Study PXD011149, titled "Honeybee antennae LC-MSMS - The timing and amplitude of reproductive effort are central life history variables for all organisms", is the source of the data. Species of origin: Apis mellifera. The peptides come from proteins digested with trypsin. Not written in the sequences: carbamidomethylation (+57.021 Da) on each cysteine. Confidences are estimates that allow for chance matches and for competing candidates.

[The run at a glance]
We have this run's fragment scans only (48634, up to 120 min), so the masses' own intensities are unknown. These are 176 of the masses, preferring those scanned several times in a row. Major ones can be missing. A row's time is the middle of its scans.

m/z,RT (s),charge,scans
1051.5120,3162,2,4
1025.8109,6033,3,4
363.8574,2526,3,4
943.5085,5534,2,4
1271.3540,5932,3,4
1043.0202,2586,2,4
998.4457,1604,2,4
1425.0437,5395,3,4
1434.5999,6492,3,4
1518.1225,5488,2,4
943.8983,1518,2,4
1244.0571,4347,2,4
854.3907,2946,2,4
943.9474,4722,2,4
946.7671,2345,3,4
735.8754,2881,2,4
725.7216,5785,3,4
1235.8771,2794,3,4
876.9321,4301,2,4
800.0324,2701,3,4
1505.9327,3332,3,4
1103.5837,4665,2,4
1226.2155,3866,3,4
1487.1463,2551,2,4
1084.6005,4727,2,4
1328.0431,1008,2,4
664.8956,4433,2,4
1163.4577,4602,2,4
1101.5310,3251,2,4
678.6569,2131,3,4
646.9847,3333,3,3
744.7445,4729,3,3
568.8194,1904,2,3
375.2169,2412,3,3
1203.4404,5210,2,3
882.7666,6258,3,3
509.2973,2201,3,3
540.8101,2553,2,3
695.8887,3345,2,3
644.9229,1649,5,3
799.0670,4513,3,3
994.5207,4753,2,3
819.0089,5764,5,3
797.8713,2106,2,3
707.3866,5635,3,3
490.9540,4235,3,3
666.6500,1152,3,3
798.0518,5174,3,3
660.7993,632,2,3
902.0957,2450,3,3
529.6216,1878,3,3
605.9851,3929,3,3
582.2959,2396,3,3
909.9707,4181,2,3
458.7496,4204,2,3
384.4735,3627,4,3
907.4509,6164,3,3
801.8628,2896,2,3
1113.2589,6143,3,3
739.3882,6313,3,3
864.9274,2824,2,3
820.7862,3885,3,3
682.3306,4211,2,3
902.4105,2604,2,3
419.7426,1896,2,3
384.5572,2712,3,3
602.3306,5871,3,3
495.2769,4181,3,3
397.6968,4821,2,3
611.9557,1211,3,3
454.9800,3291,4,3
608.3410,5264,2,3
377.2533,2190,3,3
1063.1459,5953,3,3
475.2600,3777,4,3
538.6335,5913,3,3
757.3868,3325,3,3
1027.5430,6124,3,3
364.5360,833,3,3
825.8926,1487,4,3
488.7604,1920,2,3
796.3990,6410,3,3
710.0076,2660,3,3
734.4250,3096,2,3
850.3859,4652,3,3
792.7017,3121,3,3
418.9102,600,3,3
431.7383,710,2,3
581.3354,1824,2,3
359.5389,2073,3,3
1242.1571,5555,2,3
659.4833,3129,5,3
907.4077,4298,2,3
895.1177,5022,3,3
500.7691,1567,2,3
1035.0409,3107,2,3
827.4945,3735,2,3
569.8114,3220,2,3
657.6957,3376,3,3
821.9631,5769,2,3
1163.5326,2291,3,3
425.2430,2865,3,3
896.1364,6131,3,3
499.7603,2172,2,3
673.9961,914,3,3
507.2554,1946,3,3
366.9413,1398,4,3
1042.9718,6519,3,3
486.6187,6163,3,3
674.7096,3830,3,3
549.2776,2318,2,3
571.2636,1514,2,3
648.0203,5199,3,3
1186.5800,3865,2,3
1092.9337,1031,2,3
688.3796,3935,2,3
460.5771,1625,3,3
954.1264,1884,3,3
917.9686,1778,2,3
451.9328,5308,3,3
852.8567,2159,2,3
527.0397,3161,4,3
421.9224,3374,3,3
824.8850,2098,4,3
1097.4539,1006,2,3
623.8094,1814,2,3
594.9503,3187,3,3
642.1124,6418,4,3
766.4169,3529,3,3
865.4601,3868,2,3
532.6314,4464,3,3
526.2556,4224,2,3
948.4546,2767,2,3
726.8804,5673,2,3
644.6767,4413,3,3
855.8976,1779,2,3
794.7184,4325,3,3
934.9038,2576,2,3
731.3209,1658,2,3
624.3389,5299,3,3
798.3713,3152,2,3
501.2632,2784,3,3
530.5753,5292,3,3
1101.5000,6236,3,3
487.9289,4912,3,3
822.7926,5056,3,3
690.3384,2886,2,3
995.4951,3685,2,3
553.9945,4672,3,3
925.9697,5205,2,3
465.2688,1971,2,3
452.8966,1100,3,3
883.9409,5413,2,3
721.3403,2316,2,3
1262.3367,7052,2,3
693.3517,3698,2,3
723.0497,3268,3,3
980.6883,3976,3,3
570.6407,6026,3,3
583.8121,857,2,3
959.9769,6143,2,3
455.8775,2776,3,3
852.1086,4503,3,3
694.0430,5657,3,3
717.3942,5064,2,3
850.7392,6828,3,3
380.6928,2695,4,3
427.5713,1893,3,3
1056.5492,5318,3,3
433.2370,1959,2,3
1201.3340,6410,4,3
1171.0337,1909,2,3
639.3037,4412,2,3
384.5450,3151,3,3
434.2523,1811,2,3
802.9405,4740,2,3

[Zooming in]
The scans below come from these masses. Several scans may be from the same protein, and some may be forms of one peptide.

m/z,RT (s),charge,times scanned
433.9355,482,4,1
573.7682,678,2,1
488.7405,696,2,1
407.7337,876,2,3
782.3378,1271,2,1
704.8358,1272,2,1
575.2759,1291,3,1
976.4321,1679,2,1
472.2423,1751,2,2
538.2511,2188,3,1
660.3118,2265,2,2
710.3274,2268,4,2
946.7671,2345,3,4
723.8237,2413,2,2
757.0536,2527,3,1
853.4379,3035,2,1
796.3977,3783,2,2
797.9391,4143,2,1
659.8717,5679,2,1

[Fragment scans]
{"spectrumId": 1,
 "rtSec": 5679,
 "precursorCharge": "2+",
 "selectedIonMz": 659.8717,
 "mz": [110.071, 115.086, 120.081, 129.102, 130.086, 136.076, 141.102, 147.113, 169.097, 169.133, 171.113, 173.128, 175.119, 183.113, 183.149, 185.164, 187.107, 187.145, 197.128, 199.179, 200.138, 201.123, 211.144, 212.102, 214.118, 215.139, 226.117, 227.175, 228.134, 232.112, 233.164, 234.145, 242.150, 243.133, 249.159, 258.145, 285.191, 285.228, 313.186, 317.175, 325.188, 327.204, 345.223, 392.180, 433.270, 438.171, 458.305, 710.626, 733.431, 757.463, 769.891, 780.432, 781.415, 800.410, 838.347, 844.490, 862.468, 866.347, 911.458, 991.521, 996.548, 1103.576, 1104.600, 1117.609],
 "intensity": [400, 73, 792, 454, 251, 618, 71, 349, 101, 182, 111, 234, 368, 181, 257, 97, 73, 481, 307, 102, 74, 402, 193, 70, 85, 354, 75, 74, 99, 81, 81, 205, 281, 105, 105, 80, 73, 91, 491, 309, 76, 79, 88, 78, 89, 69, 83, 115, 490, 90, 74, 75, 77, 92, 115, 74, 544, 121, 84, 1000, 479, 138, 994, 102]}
Peptide matches:
1. LTLEEFQIGLR: 99%
Peak assignments: 120.081 imm. F, 175.119 y1, 187.145 a2, 197.128 b2-H2O, 215.139 b2, 345.223 y3, 458.305 y4, 733.431 y6, 862.468 y7, 991.521 y8, 1104.600 y9

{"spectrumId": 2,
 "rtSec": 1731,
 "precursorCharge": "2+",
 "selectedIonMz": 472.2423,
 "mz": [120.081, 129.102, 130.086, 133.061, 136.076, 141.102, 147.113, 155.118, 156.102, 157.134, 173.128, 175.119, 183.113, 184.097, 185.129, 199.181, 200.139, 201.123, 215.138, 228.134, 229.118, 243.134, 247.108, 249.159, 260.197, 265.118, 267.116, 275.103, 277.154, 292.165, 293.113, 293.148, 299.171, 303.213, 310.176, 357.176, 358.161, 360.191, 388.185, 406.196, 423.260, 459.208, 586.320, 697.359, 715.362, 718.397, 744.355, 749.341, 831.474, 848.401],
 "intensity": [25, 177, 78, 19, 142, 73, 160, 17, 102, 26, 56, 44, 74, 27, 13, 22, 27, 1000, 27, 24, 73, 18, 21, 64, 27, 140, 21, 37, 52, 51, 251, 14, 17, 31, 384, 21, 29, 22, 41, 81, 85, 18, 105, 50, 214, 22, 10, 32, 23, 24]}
Peptide matches:
1. DIEYIYK: 90%
Peak assignments: 129.102 y1-H2O, 130.086 y1-NH3, 136.076 imm. Y, 147.113 y1, 201.123 a2, 215.138 int(IE-CO), 229.118 b2, 243.134 int(IE), 249.159 int(YI-CO), 265.118 int(EY-CO), 275.103 int(EY-H2O), 277.154 int(YI), 292.165 y2-H2O, 293.113 int(EY), 293.148 y2-NH3, 310.176 y2, 358.161 b3, 388.185 int(IEY-H2O), 406.196 int(IEY), 423.260 y3, 586.320 y4, 697.359 y5-H2O, 715.362 y5

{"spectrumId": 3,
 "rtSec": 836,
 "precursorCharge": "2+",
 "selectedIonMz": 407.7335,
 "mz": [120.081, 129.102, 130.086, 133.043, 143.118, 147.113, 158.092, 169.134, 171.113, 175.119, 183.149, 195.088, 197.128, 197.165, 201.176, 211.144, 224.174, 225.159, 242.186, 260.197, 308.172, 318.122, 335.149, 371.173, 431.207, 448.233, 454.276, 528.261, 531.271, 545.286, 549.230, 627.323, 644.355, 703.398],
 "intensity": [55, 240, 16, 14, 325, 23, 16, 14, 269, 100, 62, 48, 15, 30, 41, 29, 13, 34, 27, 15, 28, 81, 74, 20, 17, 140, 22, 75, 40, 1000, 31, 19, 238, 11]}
Peptide matches:
1. AVVPICR: 99%
Peak assignments: 133.043 imm. C(cam), 143.118 a2, 158.092 y1-NH3, 169.134 int(VP-CO), 171.113 b2, 175.119 y1, 183.149 int(PI-CO), 197.128 int(VP), 211.144 int(PI), 242.186 a3, 318.122 y2-NH3, 335.149 y2, 371.173 int(PIC), 431.207 y3-NH3, 448.233 y3, 528.261 y4-NH3, 545.286 y4, 627.323 y5-NH3, 644.355 y5

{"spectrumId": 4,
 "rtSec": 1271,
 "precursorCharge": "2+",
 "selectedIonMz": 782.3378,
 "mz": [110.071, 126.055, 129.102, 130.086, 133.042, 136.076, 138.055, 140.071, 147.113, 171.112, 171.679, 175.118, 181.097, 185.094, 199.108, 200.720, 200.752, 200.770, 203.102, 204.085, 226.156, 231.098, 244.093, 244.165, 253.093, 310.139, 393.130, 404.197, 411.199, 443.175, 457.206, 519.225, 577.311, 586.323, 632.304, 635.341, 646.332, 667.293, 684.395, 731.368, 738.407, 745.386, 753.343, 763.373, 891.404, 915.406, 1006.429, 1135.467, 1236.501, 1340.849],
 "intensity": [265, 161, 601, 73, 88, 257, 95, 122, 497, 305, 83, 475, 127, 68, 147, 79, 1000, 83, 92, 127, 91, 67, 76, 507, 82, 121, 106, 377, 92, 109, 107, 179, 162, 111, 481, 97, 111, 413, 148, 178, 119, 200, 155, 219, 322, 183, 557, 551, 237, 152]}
Peptide matches:
1. ETPTEDCVLDCPK: 99%
Peak assignments: 129.102 y1-H2O, 130.086 y1-NH3, 133.042 imm. C(cam), 147.113 y1, 171.112 int(TP-CO), 181.097 int(TP-H2O), 199.108 int(TP), 203.102 a2, 226.156 y2-H2O, 231.098 b2, 244.165 y2, 310.139 b3-H2O, 404.197 y3, 443.175 int(PTED), 519.225 y4, 632.304 y5, 667.293 y11²⁺, 731.368 y6, 891.404 y7, 1006.429 y8, 1135.467 y9, 1236.501 y10

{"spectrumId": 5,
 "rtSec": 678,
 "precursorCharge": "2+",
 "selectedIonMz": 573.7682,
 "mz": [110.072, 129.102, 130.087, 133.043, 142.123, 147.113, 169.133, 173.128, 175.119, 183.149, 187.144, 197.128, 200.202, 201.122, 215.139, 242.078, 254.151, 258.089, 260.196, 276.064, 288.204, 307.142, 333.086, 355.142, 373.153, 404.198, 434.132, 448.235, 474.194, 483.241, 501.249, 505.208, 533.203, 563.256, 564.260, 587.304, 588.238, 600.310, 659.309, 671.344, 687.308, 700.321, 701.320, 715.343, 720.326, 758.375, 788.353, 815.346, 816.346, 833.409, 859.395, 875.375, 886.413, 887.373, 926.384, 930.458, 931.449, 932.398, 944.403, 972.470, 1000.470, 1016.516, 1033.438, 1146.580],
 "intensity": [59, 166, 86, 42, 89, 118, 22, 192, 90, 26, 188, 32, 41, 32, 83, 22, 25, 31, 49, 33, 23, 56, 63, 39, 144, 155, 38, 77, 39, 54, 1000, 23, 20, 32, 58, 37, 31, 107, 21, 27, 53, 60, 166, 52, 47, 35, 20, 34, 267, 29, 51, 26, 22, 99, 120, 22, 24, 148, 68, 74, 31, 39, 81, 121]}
Peptide matches:
1. ITGCDVPPCK: 99%
Peak assignments: 129.102 y1-H2O, 130.087 y1-NH3, 133.043 imm. C(cam), 147.113 y1, 187.144 a2, 197.128 b2-H2O, 215.139 b2, 254.151 b3-H2O, 258.089 int(PC), 276.064 int(CD), 307.142 y2, 333.086 int(GCD), 355.142 int(PPC), 404.198 y3, 434.132 int(TGCD), 483.241 y4-H2O, 501.249 y4, 715.343 y6, 875.375 y7, 932.398 y8, 1033.438 y9
Looks chimeric with: SLQDHDCIR, 2+, precursor 572.26. Ions: 175.119 y1, 201.122 b2, 288.204 y2, 448.235 y3, 563.256 y4, 700.321 y5, 815.346 y6

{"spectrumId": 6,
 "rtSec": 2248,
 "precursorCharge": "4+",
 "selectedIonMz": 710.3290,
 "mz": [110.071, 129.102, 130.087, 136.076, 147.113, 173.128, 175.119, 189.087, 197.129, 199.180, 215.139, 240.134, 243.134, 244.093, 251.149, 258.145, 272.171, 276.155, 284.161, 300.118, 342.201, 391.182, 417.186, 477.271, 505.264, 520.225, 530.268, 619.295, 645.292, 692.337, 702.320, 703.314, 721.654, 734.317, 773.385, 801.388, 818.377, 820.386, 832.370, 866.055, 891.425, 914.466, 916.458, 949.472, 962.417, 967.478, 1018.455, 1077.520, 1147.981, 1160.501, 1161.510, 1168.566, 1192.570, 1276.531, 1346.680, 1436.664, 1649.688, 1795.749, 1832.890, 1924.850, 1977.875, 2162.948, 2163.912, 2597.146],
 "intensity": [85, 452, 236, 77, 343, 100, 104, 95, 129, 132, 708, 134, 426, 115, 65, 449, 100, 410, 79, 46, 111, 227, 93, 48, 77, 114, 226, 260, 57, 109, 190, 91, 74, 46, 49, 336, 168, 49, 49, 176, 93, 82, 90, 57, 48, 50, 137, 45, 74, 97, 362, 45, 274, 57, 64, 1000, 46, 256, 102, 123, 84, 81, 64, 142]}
Peptide matches:
1. IETSIDQQKEDDFRDGNIDVEDEK: 99%
Peak assignments: 129.102 y1-H2O, 130.087 y1-NH3, 147.113 y1, 189.087 int(TS), 215.139 a2, 243.134 b2, 244.093 int(DQ), 258.145 y2-H2O, 276.155 y2, 391.182 y3, 520.225 y4, 619.295 y5, 645.292 y11²⁺, 702.320 b18³⁺, 734.317 y6, 832.370 y21³⁺, 866.055 y22³⁺, 962.417 y16²⁺, 1018.455 y9, 1147.981 y19²⁺, 1436.664 y12, 1649.688 y14-NH3, 1795.749 y15, 2162.948 y18-NH3

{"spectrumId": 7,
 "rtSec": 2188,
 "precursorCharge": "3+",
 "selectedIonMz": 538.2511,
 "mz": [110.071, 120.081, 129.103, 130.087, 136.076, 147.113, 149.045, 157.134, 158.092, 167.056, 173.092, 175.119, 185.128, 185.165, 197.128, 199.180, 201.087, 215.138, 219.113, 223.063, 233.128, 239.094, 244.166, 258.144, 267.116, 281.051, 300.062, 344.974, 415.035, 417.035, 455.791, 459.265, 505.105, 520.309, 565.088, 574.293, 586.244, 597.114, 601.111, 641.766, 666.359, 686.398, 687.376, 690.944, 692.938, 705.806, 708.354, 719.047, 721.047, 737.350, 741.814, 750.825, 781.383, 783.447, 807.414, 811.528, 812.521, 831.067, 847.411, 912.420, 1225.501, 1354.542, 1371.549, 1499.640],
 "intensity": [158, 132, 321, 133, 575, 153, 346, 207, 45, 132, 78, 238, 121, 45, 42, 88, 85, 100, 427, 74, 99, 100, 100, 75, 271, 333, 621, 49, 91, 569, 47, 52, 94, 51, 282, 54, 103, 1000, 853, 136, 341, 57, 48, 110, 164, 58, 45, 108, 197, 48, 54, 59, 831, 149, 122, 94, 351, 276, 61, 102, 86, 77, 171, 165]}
Peptide matches: no peptide assigned

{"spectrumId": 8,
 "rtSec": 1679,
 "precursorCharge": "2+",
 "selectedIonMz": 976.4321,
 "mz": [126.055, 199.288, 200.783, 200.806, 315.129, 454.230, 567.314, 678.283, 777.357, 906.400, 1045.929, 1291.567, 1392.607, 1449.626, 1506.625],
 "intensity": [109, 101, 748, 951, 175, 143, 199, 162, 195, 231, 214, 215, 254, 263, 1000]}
Peptide matches:
1. STGSIGGTEQQEVNEMER: 90%
Peak assignments: 315.129 b4-H2O, 678.283 y5, 777.357 y6, 906.400 y7, 1291.567 y10, 1392.607 y11, 1449.626 y12

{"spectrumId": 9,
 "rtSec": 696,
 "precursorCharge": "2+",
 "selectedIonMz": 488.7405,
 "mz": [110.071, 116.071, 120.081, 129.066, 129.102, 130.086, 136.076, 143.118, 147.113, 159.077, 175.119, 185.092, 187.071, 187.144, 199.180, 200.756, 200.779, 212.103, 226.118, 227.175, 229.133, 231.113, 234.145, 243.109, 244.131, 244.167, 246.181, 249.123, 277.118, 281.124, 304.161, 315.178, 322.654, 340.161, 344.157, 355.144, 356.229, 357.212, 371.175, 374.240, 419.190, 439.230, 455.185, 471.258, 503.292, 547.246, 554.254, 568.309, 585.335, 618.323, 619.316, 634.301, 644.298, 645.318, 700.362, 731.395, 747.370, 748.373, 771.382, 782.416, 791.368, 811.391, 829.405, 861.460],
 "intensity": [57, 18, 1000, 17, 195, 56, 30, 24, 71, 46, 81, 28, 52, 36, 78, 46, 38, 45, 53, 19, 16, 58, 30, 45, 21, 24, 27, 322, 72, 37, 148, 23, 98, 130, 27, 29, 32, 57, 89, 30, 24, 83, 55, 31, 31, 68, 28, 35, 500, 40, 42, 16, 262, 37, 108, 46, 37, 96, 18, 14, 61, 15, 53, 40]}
Peptide matches:
1. FEDPNQVK: 99%
Peak assignments: 120.081 imm. F, 129.102 y1-H2O, 130.086 y1-NH3, 147.113 y1, 212.103 int(PN), 243.109 int(NQ), 246.181 y2, 249.123 a2, 277.118 b2, 340.161 int(PNQ), 356.229 y3-H2O, 357.212 y3-NH3, 374.240 y3, 439.230 int(PNQV), 455.185 int(DPNQ), 471.258 y4-NH3, 568.309 y5-NH3, 585.335 y5, 700.362 y6, 811.391 y7-H2O, 829.405 y7

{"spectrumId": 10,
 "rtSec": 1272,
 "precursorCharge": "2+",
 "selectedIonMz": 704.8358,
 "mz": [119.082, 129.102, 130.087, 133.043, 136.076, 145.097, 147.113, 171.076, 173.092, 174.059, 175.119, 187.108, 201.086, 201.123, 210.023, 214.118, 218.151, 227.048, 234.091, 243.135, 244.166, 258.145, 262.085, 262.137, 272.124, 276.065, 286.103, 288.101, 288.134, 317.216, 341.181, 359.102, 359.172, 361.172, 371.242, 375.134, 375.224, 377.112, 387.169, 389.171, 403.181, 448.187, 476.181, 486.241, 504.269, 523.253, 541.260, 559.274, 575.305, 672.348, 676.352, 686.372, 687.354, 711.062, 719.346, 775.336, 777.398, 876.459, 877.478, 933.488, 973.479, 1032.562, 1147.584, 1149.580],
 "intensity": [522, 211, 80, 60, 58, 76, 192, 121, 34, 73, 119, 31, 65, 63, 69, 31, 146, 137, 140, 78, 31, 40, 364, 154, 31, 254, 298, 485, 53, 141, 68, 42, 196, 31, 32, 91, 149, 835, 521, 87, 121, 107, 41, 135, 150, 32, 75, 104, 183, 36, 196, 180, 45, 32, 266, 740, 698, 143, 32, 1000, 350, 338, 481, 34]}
Peptide matches:
1. TCDVGVTTAEIDK: 99%
Peak assignments: 129.102 y1-H2O, 130.087 y1-NH3, 133.043 imm. C(cam), 145.097 int(TA-CO), 147.113 y1, 173.092 int(TA), 201.086 int(AE), 201.123 int(VT), 234.091 a2, 243.135 int(EI), 258.145 int(GVT), 262.085 b2, 262.137 y2, 272.124 int(DVG), 276.065 int(CD), 359.102 b3-H2O, 375.134 int(CDV), 375.224 y3, 377.112 b3, 403.181 int(TTAE), 448.187 a4, 476.181 b4, 504.269 y4, 575.305 y5, 676.352 y6, 777.398 y7, 876.459 y8, 933.488 y9, 1032.562 y10, 1147.584 y11

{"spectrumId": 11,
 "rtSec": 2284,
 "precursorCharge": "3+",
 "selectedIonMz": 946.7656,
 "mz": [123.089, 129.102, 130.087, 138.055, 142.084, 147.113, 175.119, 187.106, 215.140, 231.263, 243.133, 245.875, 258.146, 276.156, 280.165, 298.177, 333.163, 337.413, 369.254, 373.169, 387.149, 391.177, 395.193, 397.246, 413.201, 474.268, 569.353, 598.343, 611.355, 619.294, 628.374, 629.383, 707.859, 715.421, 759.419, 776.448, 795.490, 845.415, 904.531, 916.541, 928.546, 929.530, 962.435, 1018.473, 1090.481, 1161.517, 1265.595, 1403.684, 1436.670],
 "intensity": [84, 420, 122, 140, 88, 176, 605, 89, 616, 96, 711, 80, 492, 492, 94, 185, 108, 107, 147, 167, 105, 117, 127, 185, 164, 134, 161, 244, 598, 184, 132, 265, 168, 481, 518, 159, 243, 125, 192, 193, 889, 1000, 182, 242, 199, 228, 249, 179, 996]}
The same neutral mass as scan 6, at another charge. The peaks in common include scan 6's b2, y1, y2, y3, y5, y9, y12 and y16²⁺.
Peptide matches:
1. IETSIDQQKEDDFRDGNIDVEDEK: 90%
Peak assignments: 129.102 y1-H2O, 130.087 y1-NH3, 147.113 y1, 215.140 a2, 243.133 b2, 258.146 y2-H2O, 276.156 y2, 373.169 y3-H2O, 391.177 y3, 413.201 b4-H2O, 619.294 y5, 962.435 y16²⁺, 1018.473 y9, 1090.481 y18²⁺, 1436.670 y12

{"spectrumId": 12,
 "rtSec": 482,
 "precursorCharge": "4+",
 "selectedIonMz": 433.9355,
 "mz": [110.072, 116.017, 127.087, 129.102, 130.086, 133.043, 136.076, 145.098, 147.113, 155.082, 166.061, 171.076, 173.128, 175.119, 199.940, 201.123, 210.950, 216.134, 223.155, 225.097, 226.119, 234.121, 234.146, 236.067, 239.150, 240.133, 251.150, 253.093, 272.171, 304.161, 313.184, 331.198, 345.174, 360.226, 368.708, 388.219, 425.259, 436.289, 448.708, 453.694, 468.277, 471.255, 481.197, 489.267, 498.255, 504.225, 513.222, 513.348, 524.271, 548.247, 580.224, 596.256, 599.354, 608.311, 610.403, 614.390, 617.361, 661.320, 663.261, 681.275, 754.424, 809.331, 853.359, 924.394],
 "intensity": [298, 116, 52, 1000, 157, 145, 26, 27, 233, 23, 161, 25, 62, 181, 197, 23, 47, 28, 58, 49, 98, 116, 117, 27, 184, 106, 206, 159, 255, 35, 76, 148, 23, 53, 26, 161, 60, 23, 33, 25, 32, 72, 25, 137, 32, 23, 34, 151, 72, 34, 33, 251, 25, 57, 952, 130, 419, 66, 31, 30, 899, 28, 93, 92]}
Peptide matches:
1. TDKPCNHATCCGPSK: 99%
Peak assignments: 110.072 imm. H, 129.102 y1-H2O, 130.086 y1-NH3, 133.043 imm. C(cam), 147.113 y1, 216.134 y2-H2O, 234.146 y2, 313.184 y3-H2O, 331.198 y3, 345.174 b3, 388.219 y4, 453.694 b8-H2O²⁺, 504.225 b9-H2O²⁺, 513.222 b9²⁺, 548.247 y5, 809.331 y7, 853.359 b7, 924.394 b8

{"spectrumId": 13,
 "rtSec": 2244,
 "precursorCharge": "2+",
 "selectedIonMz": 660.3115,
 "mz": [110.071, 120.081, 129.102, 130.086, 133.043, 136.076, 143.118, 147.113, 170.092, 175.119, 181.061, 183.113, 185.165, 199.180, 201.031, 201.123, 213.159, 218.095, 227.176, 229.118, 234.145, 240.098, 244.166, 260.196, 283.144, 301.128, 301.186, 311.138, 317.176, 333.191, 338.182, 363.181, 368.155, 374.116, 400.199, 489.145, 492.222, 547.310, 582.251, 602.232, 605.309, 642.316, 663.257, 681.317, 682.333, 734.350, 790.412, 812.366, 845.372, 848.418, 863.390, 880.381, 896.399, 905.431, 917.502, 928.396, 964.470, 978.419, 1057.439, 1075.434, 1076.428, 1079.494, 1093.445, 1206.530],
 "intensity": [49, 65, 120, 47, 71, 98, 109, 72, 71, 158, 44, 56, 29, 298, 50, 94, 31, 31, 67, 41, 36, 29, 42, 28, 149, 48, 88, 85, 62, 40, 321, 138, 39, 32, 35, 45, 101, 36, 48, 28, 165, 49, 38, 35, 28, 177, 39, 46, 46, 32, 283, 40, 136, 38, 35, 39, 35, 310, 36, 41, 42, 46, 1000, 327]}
Peptide matches:
1. ILDDEEIEGMR: 99%
Peak assignments: 175.119 y1, 199.180 a2, 201.123 int(LD-CO), 227.176 b2, 229.118 int(LD), 363.181 y3, 374.116 int(DEE), 489.145 int(DDEE), 492.222 y4, 605.309 y5, 734.350 y6, 863.390 y7, 978.419 y8, 1075.434 y9-H2O, 1076.428 y9-NH3, 1093.445 y9, 1206.530 y10

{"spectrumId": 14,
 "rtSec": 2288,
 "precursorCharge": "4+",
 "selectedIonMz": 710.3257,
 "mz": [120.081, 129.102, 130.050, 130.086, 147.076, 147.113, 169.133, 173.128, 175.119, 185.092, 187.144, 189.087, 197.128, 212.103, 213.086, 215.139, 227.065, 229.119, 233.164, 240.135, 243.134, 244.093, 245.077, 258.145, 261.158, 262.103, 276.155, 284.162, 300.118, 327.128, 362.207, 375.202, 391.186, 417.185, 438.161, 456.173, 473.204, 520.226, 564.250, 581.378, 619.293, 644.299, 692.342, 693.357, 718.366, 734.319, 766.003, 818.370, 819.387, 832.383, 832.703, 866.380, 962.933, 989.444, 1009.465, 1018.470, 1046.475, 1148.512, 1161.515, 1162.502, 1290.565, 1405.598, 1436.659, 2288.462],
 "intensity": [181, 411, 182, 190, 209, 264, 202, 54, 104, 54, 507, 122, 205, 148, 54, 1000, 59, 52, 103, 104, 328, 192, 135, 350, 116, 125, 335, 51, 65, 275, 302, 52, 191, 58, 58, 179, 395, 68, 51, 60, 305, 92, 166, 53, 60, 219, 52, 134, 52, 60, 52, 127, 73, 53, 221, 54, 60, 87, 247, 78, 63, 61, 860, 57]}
Same neutral mass as scan 11, in a different charge state and at about the same time. Shared peaks include that scan's b2, y1, y2, y3, y5, y9 and y12.
Peptide matches:
1. IETSIDQQKEDDFRDGNIDVEDEK: 90%
Peak assignments: 120.081 imm. F, 129.102 y1-H2O, 130.086 y1-NH3, 147.113 y1, 189.087 int(TS), 215.139 a2, 227.065 int(ED-H2O), 229.119 int(ID), 243.134 b2, 244.093 int(DQ), 245.077 int(ED), 258.145 y2-H2O, 276.155 y2, 391.186 y3, 520.226 y4, 619.293 y5, 644.299 b11²⁺, 734.319 y6, 832.383 y21³⁺, 1018.470 y9, 1436.659 y12

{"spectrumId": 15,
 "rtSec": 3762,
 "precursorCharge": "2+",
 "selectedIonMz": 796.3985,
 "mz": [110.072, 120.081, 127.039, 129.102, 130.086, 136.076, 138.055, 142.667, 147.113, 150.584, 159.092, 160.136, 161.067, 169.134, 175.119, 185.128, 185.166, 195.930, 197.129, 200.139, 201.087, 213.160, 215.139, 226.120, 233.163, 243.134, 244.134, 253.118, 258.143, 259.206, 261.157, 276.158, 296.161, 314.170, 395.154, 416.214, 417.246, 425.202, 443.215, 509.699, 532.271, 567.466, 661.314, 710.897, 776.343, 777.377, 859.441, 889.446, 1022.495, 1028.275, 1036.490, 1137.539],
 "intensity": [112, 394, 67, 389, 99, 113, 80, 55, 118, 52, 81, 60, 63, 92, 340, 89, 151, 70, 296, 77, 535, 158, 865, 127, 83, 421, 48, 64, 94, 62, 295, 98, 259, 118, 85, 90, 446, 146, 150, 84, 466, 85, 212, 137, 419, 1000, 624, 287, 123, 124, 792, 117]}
Peptide matches:
1. EIAEIFLDEN(+0.98)GVNK: 99%
Peak assignments: 120.081 imm. F, 129.102 y1-H2O, 130.086 y1-NH3, 147.113 y1, 185.128 int(IA), 201.087 int(AE), 215.139 a2, 243.134 b2, 244.134 y2-NH3, 261.157 y2, 296.161 b3-H2O, 314.170 b3, 417.246 y4, 425.202 b4-H2O, 443.215 b4, 532.271 y5, 661.314 y6, 776.343 y7, 1036.490 y9

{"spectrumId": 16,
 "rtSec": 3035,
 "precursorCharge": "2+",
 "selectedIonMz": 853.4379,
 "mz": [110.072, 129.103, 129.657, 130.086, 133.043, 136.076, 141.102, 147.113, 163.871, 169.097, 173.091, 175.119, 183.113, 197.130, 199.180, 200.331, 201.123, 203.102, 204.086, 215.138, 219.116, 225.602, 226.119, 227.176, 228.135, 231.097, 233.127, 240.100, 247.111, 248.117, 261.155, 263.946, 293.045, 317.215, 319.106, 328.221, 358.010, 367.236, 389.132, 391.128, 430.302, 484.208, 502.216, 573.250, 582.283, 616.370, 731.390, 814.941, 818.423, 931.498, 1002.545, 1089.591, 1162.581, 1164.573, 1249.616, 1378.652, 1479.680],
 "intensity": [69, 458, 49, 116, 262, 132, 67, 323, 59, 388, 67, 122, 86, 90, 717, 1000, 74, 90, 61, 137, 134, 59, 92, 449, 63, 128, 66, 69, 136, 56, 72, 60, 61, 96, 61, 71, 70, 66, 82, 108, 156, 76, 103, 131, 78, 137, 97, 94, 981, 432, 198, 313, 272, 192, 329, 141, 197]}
Peptide matches:
1. LITECSAISDADLAVK: 99%
Peak assignments: 129.103 y1-H2O, 130.086 y1-NH3, 133.043 imm. C(cam), 147.113 y1, 183.113 int(IS-H2O), 197.130 int(IT-H2O), 199.180 a2, 201.123 int(IS), 203.102 int(TE-CO), 215.138 int(IT), 227.176 b2, 231.097 int(TE), 317.215 y3, 319.106 int(CSA), 328.221 b3, 389.132 int(SDAD), 391.128 int(TEC), 430.302 y4, 616.370 y6, 731.390 y7, 818.423 y8, 931.498 y9, 1002.545 y10, 1089.591 y11, 1249.616 y12, 1378.652 y13, 1479.680 y14

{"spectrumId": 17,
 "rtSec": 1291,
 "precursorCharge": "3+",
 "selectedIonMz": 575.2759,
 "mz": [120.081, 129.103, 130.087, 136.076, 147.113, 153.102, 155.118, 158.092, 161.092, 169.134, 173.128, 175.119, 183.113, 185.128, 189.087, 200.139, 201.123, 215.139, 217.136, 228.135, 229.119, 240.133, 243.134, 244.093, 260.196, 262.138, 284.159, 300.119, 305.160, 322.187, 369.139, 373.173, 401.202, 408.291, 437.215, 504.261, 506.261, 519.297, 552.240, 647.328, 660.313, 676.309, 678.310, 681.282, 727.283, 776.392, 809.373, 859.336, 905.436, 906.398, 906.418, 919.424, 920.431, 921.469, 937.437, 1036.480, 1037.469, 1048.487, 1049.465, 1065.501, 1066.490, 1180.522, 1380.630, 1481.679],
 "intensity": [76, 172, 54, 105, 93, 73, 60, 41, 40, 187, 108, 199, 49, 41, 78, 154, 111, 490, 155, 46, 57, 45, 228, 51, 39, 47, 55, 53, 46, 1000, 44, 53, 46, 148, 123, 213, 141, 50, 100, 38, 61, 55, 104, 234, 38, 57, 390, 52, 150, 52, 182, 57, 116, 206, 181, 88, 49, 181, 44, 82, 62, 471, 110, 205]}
Compared with scan 6, this peptide measures about 1114.48 Da lighter. Shared peaks include scan 6's b2. Moved by the same mass: scan 6's y12 to 322.187 (y2 here), y15 to 681.282 (y5 here).
Peptide matches:
1. IETSIDQQKEDDFR: 99%
Peak assignments: 120.081 imm. F, 158.092 y1-NH3, 161.092 int(TS-CO), 173.128 int(SI-CO), 175.119 y1, 183.113 int(SI-H2O), 189.087 int(TS), 201.123 int(SI), 215.139 a2, 229.119 int(ID), 243.134 b2, 244.093 int(DQ), 305.160 y2-NH3, 322.187 y2, 373.173 int(KED), 437.215 y3, 552.240 y4, 681.282 y5, 809.373 y6, 919.424 y7-H2O, 937.437 y7, 1065.501 y8, 1180.522 y9, 1380.630 y11, 1481.679 y12

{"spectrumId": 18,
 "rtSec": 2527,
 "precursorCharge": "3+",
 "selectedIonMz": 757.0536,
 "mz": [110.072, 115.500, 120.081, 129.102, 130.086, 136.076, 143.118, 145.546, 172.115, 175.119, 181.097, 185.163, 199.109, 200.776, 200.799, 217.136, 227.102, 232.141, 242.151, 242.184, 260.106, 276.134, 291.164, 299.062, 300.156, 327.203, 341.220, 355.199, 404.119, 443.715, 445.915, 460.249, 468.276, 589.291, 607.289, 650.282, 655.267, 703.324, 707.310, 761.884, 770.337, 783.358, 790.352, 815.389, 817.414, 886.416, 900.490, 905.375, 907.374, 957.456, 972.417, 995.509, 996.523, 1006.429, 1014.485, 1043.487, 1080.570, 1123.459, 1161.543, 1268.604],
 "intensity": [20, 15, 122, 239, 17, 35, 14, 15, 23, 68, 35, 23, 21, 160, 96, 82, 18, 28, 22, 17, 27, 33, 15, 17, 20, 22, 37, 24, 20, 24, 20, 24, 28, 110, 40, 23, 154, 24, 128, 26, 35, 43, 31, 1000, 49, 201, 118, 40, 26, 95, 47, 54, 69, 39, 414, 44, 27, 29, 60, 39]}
Peptide matches:
1. VLKPPGGGSSDIFGAAPEETSPR: 90%
Peak assignments: 120.081 imm. F, 175.119 y1, 185.163 a2, 227.102 int(PE), 242.184 int(LK), 276.134 int(FGA), 443.715 y8²⁺, 460.249 y4, 589.291 y5, 815.389 y7, 886.416 y8, 957.456 y9, 995.509 b11, 1014.485 y10, 1161.543 y11

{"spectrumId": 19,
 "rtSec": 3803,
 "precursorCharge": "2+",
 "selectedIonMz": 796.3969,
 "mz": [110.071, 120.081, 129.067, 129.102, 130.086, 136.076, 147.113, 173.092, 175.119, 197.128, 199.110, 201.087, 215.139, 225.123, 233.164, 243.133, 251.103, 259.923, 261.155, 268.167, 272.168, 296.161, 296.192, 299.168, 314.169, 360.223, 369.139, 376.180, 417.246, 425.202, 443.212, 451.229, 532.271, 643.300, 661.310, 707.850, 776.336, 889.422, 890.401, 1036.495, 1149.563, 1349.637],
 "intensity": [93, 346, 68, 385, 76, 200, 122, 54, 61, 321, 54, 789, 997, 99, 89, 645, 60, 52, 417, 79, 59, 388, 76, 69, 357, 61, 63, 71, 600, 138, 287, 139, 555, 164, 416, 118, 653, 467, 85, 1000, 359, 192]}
Same precursor as scan 15. Shared peaks include scan 15's b4, y1, y2, y4, y5, y6, y7 and y9.
Peptide matches:
1. EIAEIFLDEN(+0.98)GVNK: 99%
Peak assignments: 120.081 imm. F, 129.102 y1-H2O, 130.086 y1-NH3, 147.113 y1, 173.092 int(AE-CO), 201.087 int(AE), 215.139 a2, 225.123 b2-H2O, 243.133 b2, 261.155 y2, 296.161 b3-H2O, 314.169 b3, 360.223 y3, 417.246 y4, 425.202 b4-H2O, 443.212 b4, 532.271 y5, 643.300 y6-H2O, 661.310 y6, 776.336 y7, 889.422 y8, 1036.495 y9, 1149.563 y10, 1349.637 y12

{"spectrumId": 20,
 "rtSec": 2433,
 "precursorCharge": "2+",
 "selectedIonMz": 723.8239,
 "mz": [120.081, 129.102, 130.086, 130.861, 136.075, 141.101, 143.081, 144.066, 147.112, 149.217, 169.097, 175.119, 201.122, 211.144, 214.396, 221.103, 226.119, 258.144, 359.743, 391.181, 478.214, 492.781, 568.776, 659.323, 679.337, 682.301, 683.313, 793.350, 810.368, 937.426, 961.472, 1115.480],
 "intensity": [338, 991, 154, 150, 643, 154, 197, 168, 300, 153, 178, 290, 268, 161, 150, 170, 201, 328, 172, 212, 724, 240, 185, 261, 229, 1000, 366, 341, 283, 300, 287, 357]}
Peptide matches:
1. (+42.01)-TSTGTFQGFSDEK: 99%
Peak assignments: 120.081 imm. F, 129.102 y1-H2O, 130.086 y1-NH3, 144.066 b1, 147.112 y1, 258.144 y2-H2O, 391.181 y3, 478.214 y4, 682.301 y6, 793.350 y7-NH3, 810.368 y7, 1115.480 y10

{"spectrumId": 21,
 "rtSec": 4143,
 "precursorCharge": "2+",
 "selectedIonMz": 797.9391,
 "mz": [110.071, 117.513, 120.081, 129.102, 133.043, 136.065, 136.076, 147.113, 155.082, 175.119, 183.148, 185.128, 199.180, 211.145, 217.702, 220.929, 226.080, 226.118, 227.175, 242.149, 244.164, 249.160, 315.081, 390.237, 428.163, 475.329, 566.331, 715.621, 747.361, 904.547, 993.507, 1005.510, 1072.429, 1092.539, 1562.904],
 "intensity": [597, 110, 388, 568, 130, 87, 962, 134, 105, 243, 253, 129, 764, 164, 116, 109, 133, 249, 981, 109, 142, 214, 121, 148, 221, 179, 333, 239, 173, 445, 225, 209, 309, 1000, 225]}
Peptide matches:
1. LLYISGLQDTLSGSK: 85%
Peak assignments: 129.102 y1-H2O, 136.076 imm. Y, 147.113 y1, 199.180 a2, 227.175 b2, 390.237 b3, 1005.510 y10, 1092.539 y11

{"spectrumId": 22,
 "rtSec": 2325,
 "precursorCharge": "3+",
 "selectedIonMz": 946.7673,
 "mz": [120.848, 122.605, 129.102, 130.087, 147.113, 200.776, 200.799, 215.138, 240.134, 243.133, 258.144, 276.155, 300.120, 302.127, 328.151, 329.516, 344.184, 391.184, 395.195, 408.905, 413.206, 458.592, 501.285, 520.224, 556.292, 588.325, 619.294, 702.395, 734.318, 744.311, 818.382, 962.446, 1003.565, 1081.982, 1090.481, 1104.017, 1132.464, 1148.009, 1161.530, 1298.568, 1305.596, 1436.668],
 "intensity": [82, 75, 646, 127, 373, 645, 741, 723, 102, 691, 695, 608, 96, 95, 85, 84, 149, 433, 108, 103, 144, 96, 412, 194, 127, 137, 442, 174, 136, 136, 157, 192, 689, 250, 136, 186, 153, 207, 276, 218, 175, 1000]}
The same precursor as scan 11. Shared peaks include that scan's b2, y1, y2, y3, y5, y12, y16²⁺ and y18²⁺.
Peptide matches:
1. IETSIDQQKEDDFRDGNIDVEDEK: 99%
Peak assignments: 129.102 y1-H2O, 130.087 y1-NH3, 147.113 y1, 215.138 a2, 243.133 b2, 258.144 y2-H2O, 276.155 y2, 344.184 b3, 391.184 y3, 413.206 b4-H2O, 520.224 y4, 619.294 y5, 734.318 y6, 962.446 y16²⁺, 1081.982 y18-NH3²⁺, 1090.481 y18²⁺, 1148.009 y19²⁺, 1298.568 y22²⁺, 1436.668 y12

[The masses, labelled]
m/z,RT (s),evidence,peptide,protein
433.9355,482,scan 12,TDKPCNHATCCGPSK,Zinc transporter 1 isoform X1 (A0A7M7MVT4)
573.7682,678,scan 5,ITGCDVPPCK,NPC intracellular cholesterol transporter 2 homolog a (A0A7M7FXY2)
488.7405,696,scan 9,FEDPNQVK,NPC intracellular cholesterol transporter 2 homolog a (A0A7M7FXY2)
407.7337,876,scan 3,AVVPICR,OBP18 (A0A7M6UBW1)
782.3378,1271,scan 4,ETPTEDCVLDCPK,Zinc transporter 1 isoform X1 (A0A7M7MVT4)
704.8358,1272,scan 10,TCDVGVTTAEIDK,Methionine aminopeptidase (A0A7M7R7M9)
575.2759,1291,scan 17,IETSIDQQKEDDFR,OBP18 (A0A7M6UBW1)
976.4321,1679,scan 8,STGSIGGTEQQEVNEMER,Zinc transporter 1 isoform X1 (A0A7M7MVT4)
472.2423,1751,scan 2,DIEYIYK,NPC intracellular cholesterol transporter 2 homolog a (A0A7M7FXY2)
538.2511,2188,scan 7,unknown,-
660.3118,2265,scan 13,ILDDEEIEGMR,Methionine aminopeptidase (A0A7M7R7M9)
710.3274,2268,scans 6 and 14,IETSIDQQKEDDFRDGNIDVEDEK,OBP18 (A0A7M6UBW1)
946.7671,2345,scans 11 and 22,IETSIDQQKEDDFRDGNIDVEDEK,OBP18 (A0A7M6UBW1)
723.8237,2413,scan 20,(+42.01)-TSTGTFQGFSDEK,Microtubule-associated protein Jupiter (A0A7M7GM98)
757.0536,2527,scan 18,VLKPPGGGSSDIFGAAPEETSPR,Microtubule-associated protein Jupiter (A0A7M7GM98)
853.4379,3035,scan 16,LITECSAISDADLAVK,OBP18 (A0A7M6UBW1)
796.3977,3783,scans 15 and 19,EIAEIFLDEN(+0.98)GVNK,OBP18 (A0A7M6UBW1)
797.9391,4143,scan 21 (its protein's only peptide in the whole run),LLYISGLQDTLSGSK,Uncharacterized protein LOC412222 (A0A7M7MQQ1) (rests on one peptide)
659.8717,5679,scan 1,LTLEEFQIGLR,OBP18 (A0A7M6UBW1)

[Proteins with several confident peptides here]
- Scans 1, 3, 6, 11, 14, 15, 16, 17, 19 and 22: 6 peptides of OBP18 (677677, A0A7M6UBW1). These scans cover residues 17-58 and 86-115 of its 135 residues.
- Scans 2, 5 and 9: 3 peptides of NPC intracellular cholesterol transporter 2 homolog a (LOC725038, A0A7M7FXY2). These scans cover residues 29-46 and 110-116 of its 154 residues.
- Scans 4, 8 and 12: 3 peptides of Zinc transporter 1 isoform X1 (LOC552634, A0A7M7MVT4). These scans cover residues 341-368 and 392-409 of its 434 residues.
- Scans 10 and 13: 2 peptides of Methionine aminopeptidase (LOC410385, A0A7M7R7M9). These scans cover residues 120-130 and 146-158 of its 377 residues.
- Scans 18 and 20: 2 peptides of Microtubule-associated protein Jupiter (551257, A0A7M7GM98). These scans cover residues 2-14 and 20-42 of its 211 residues.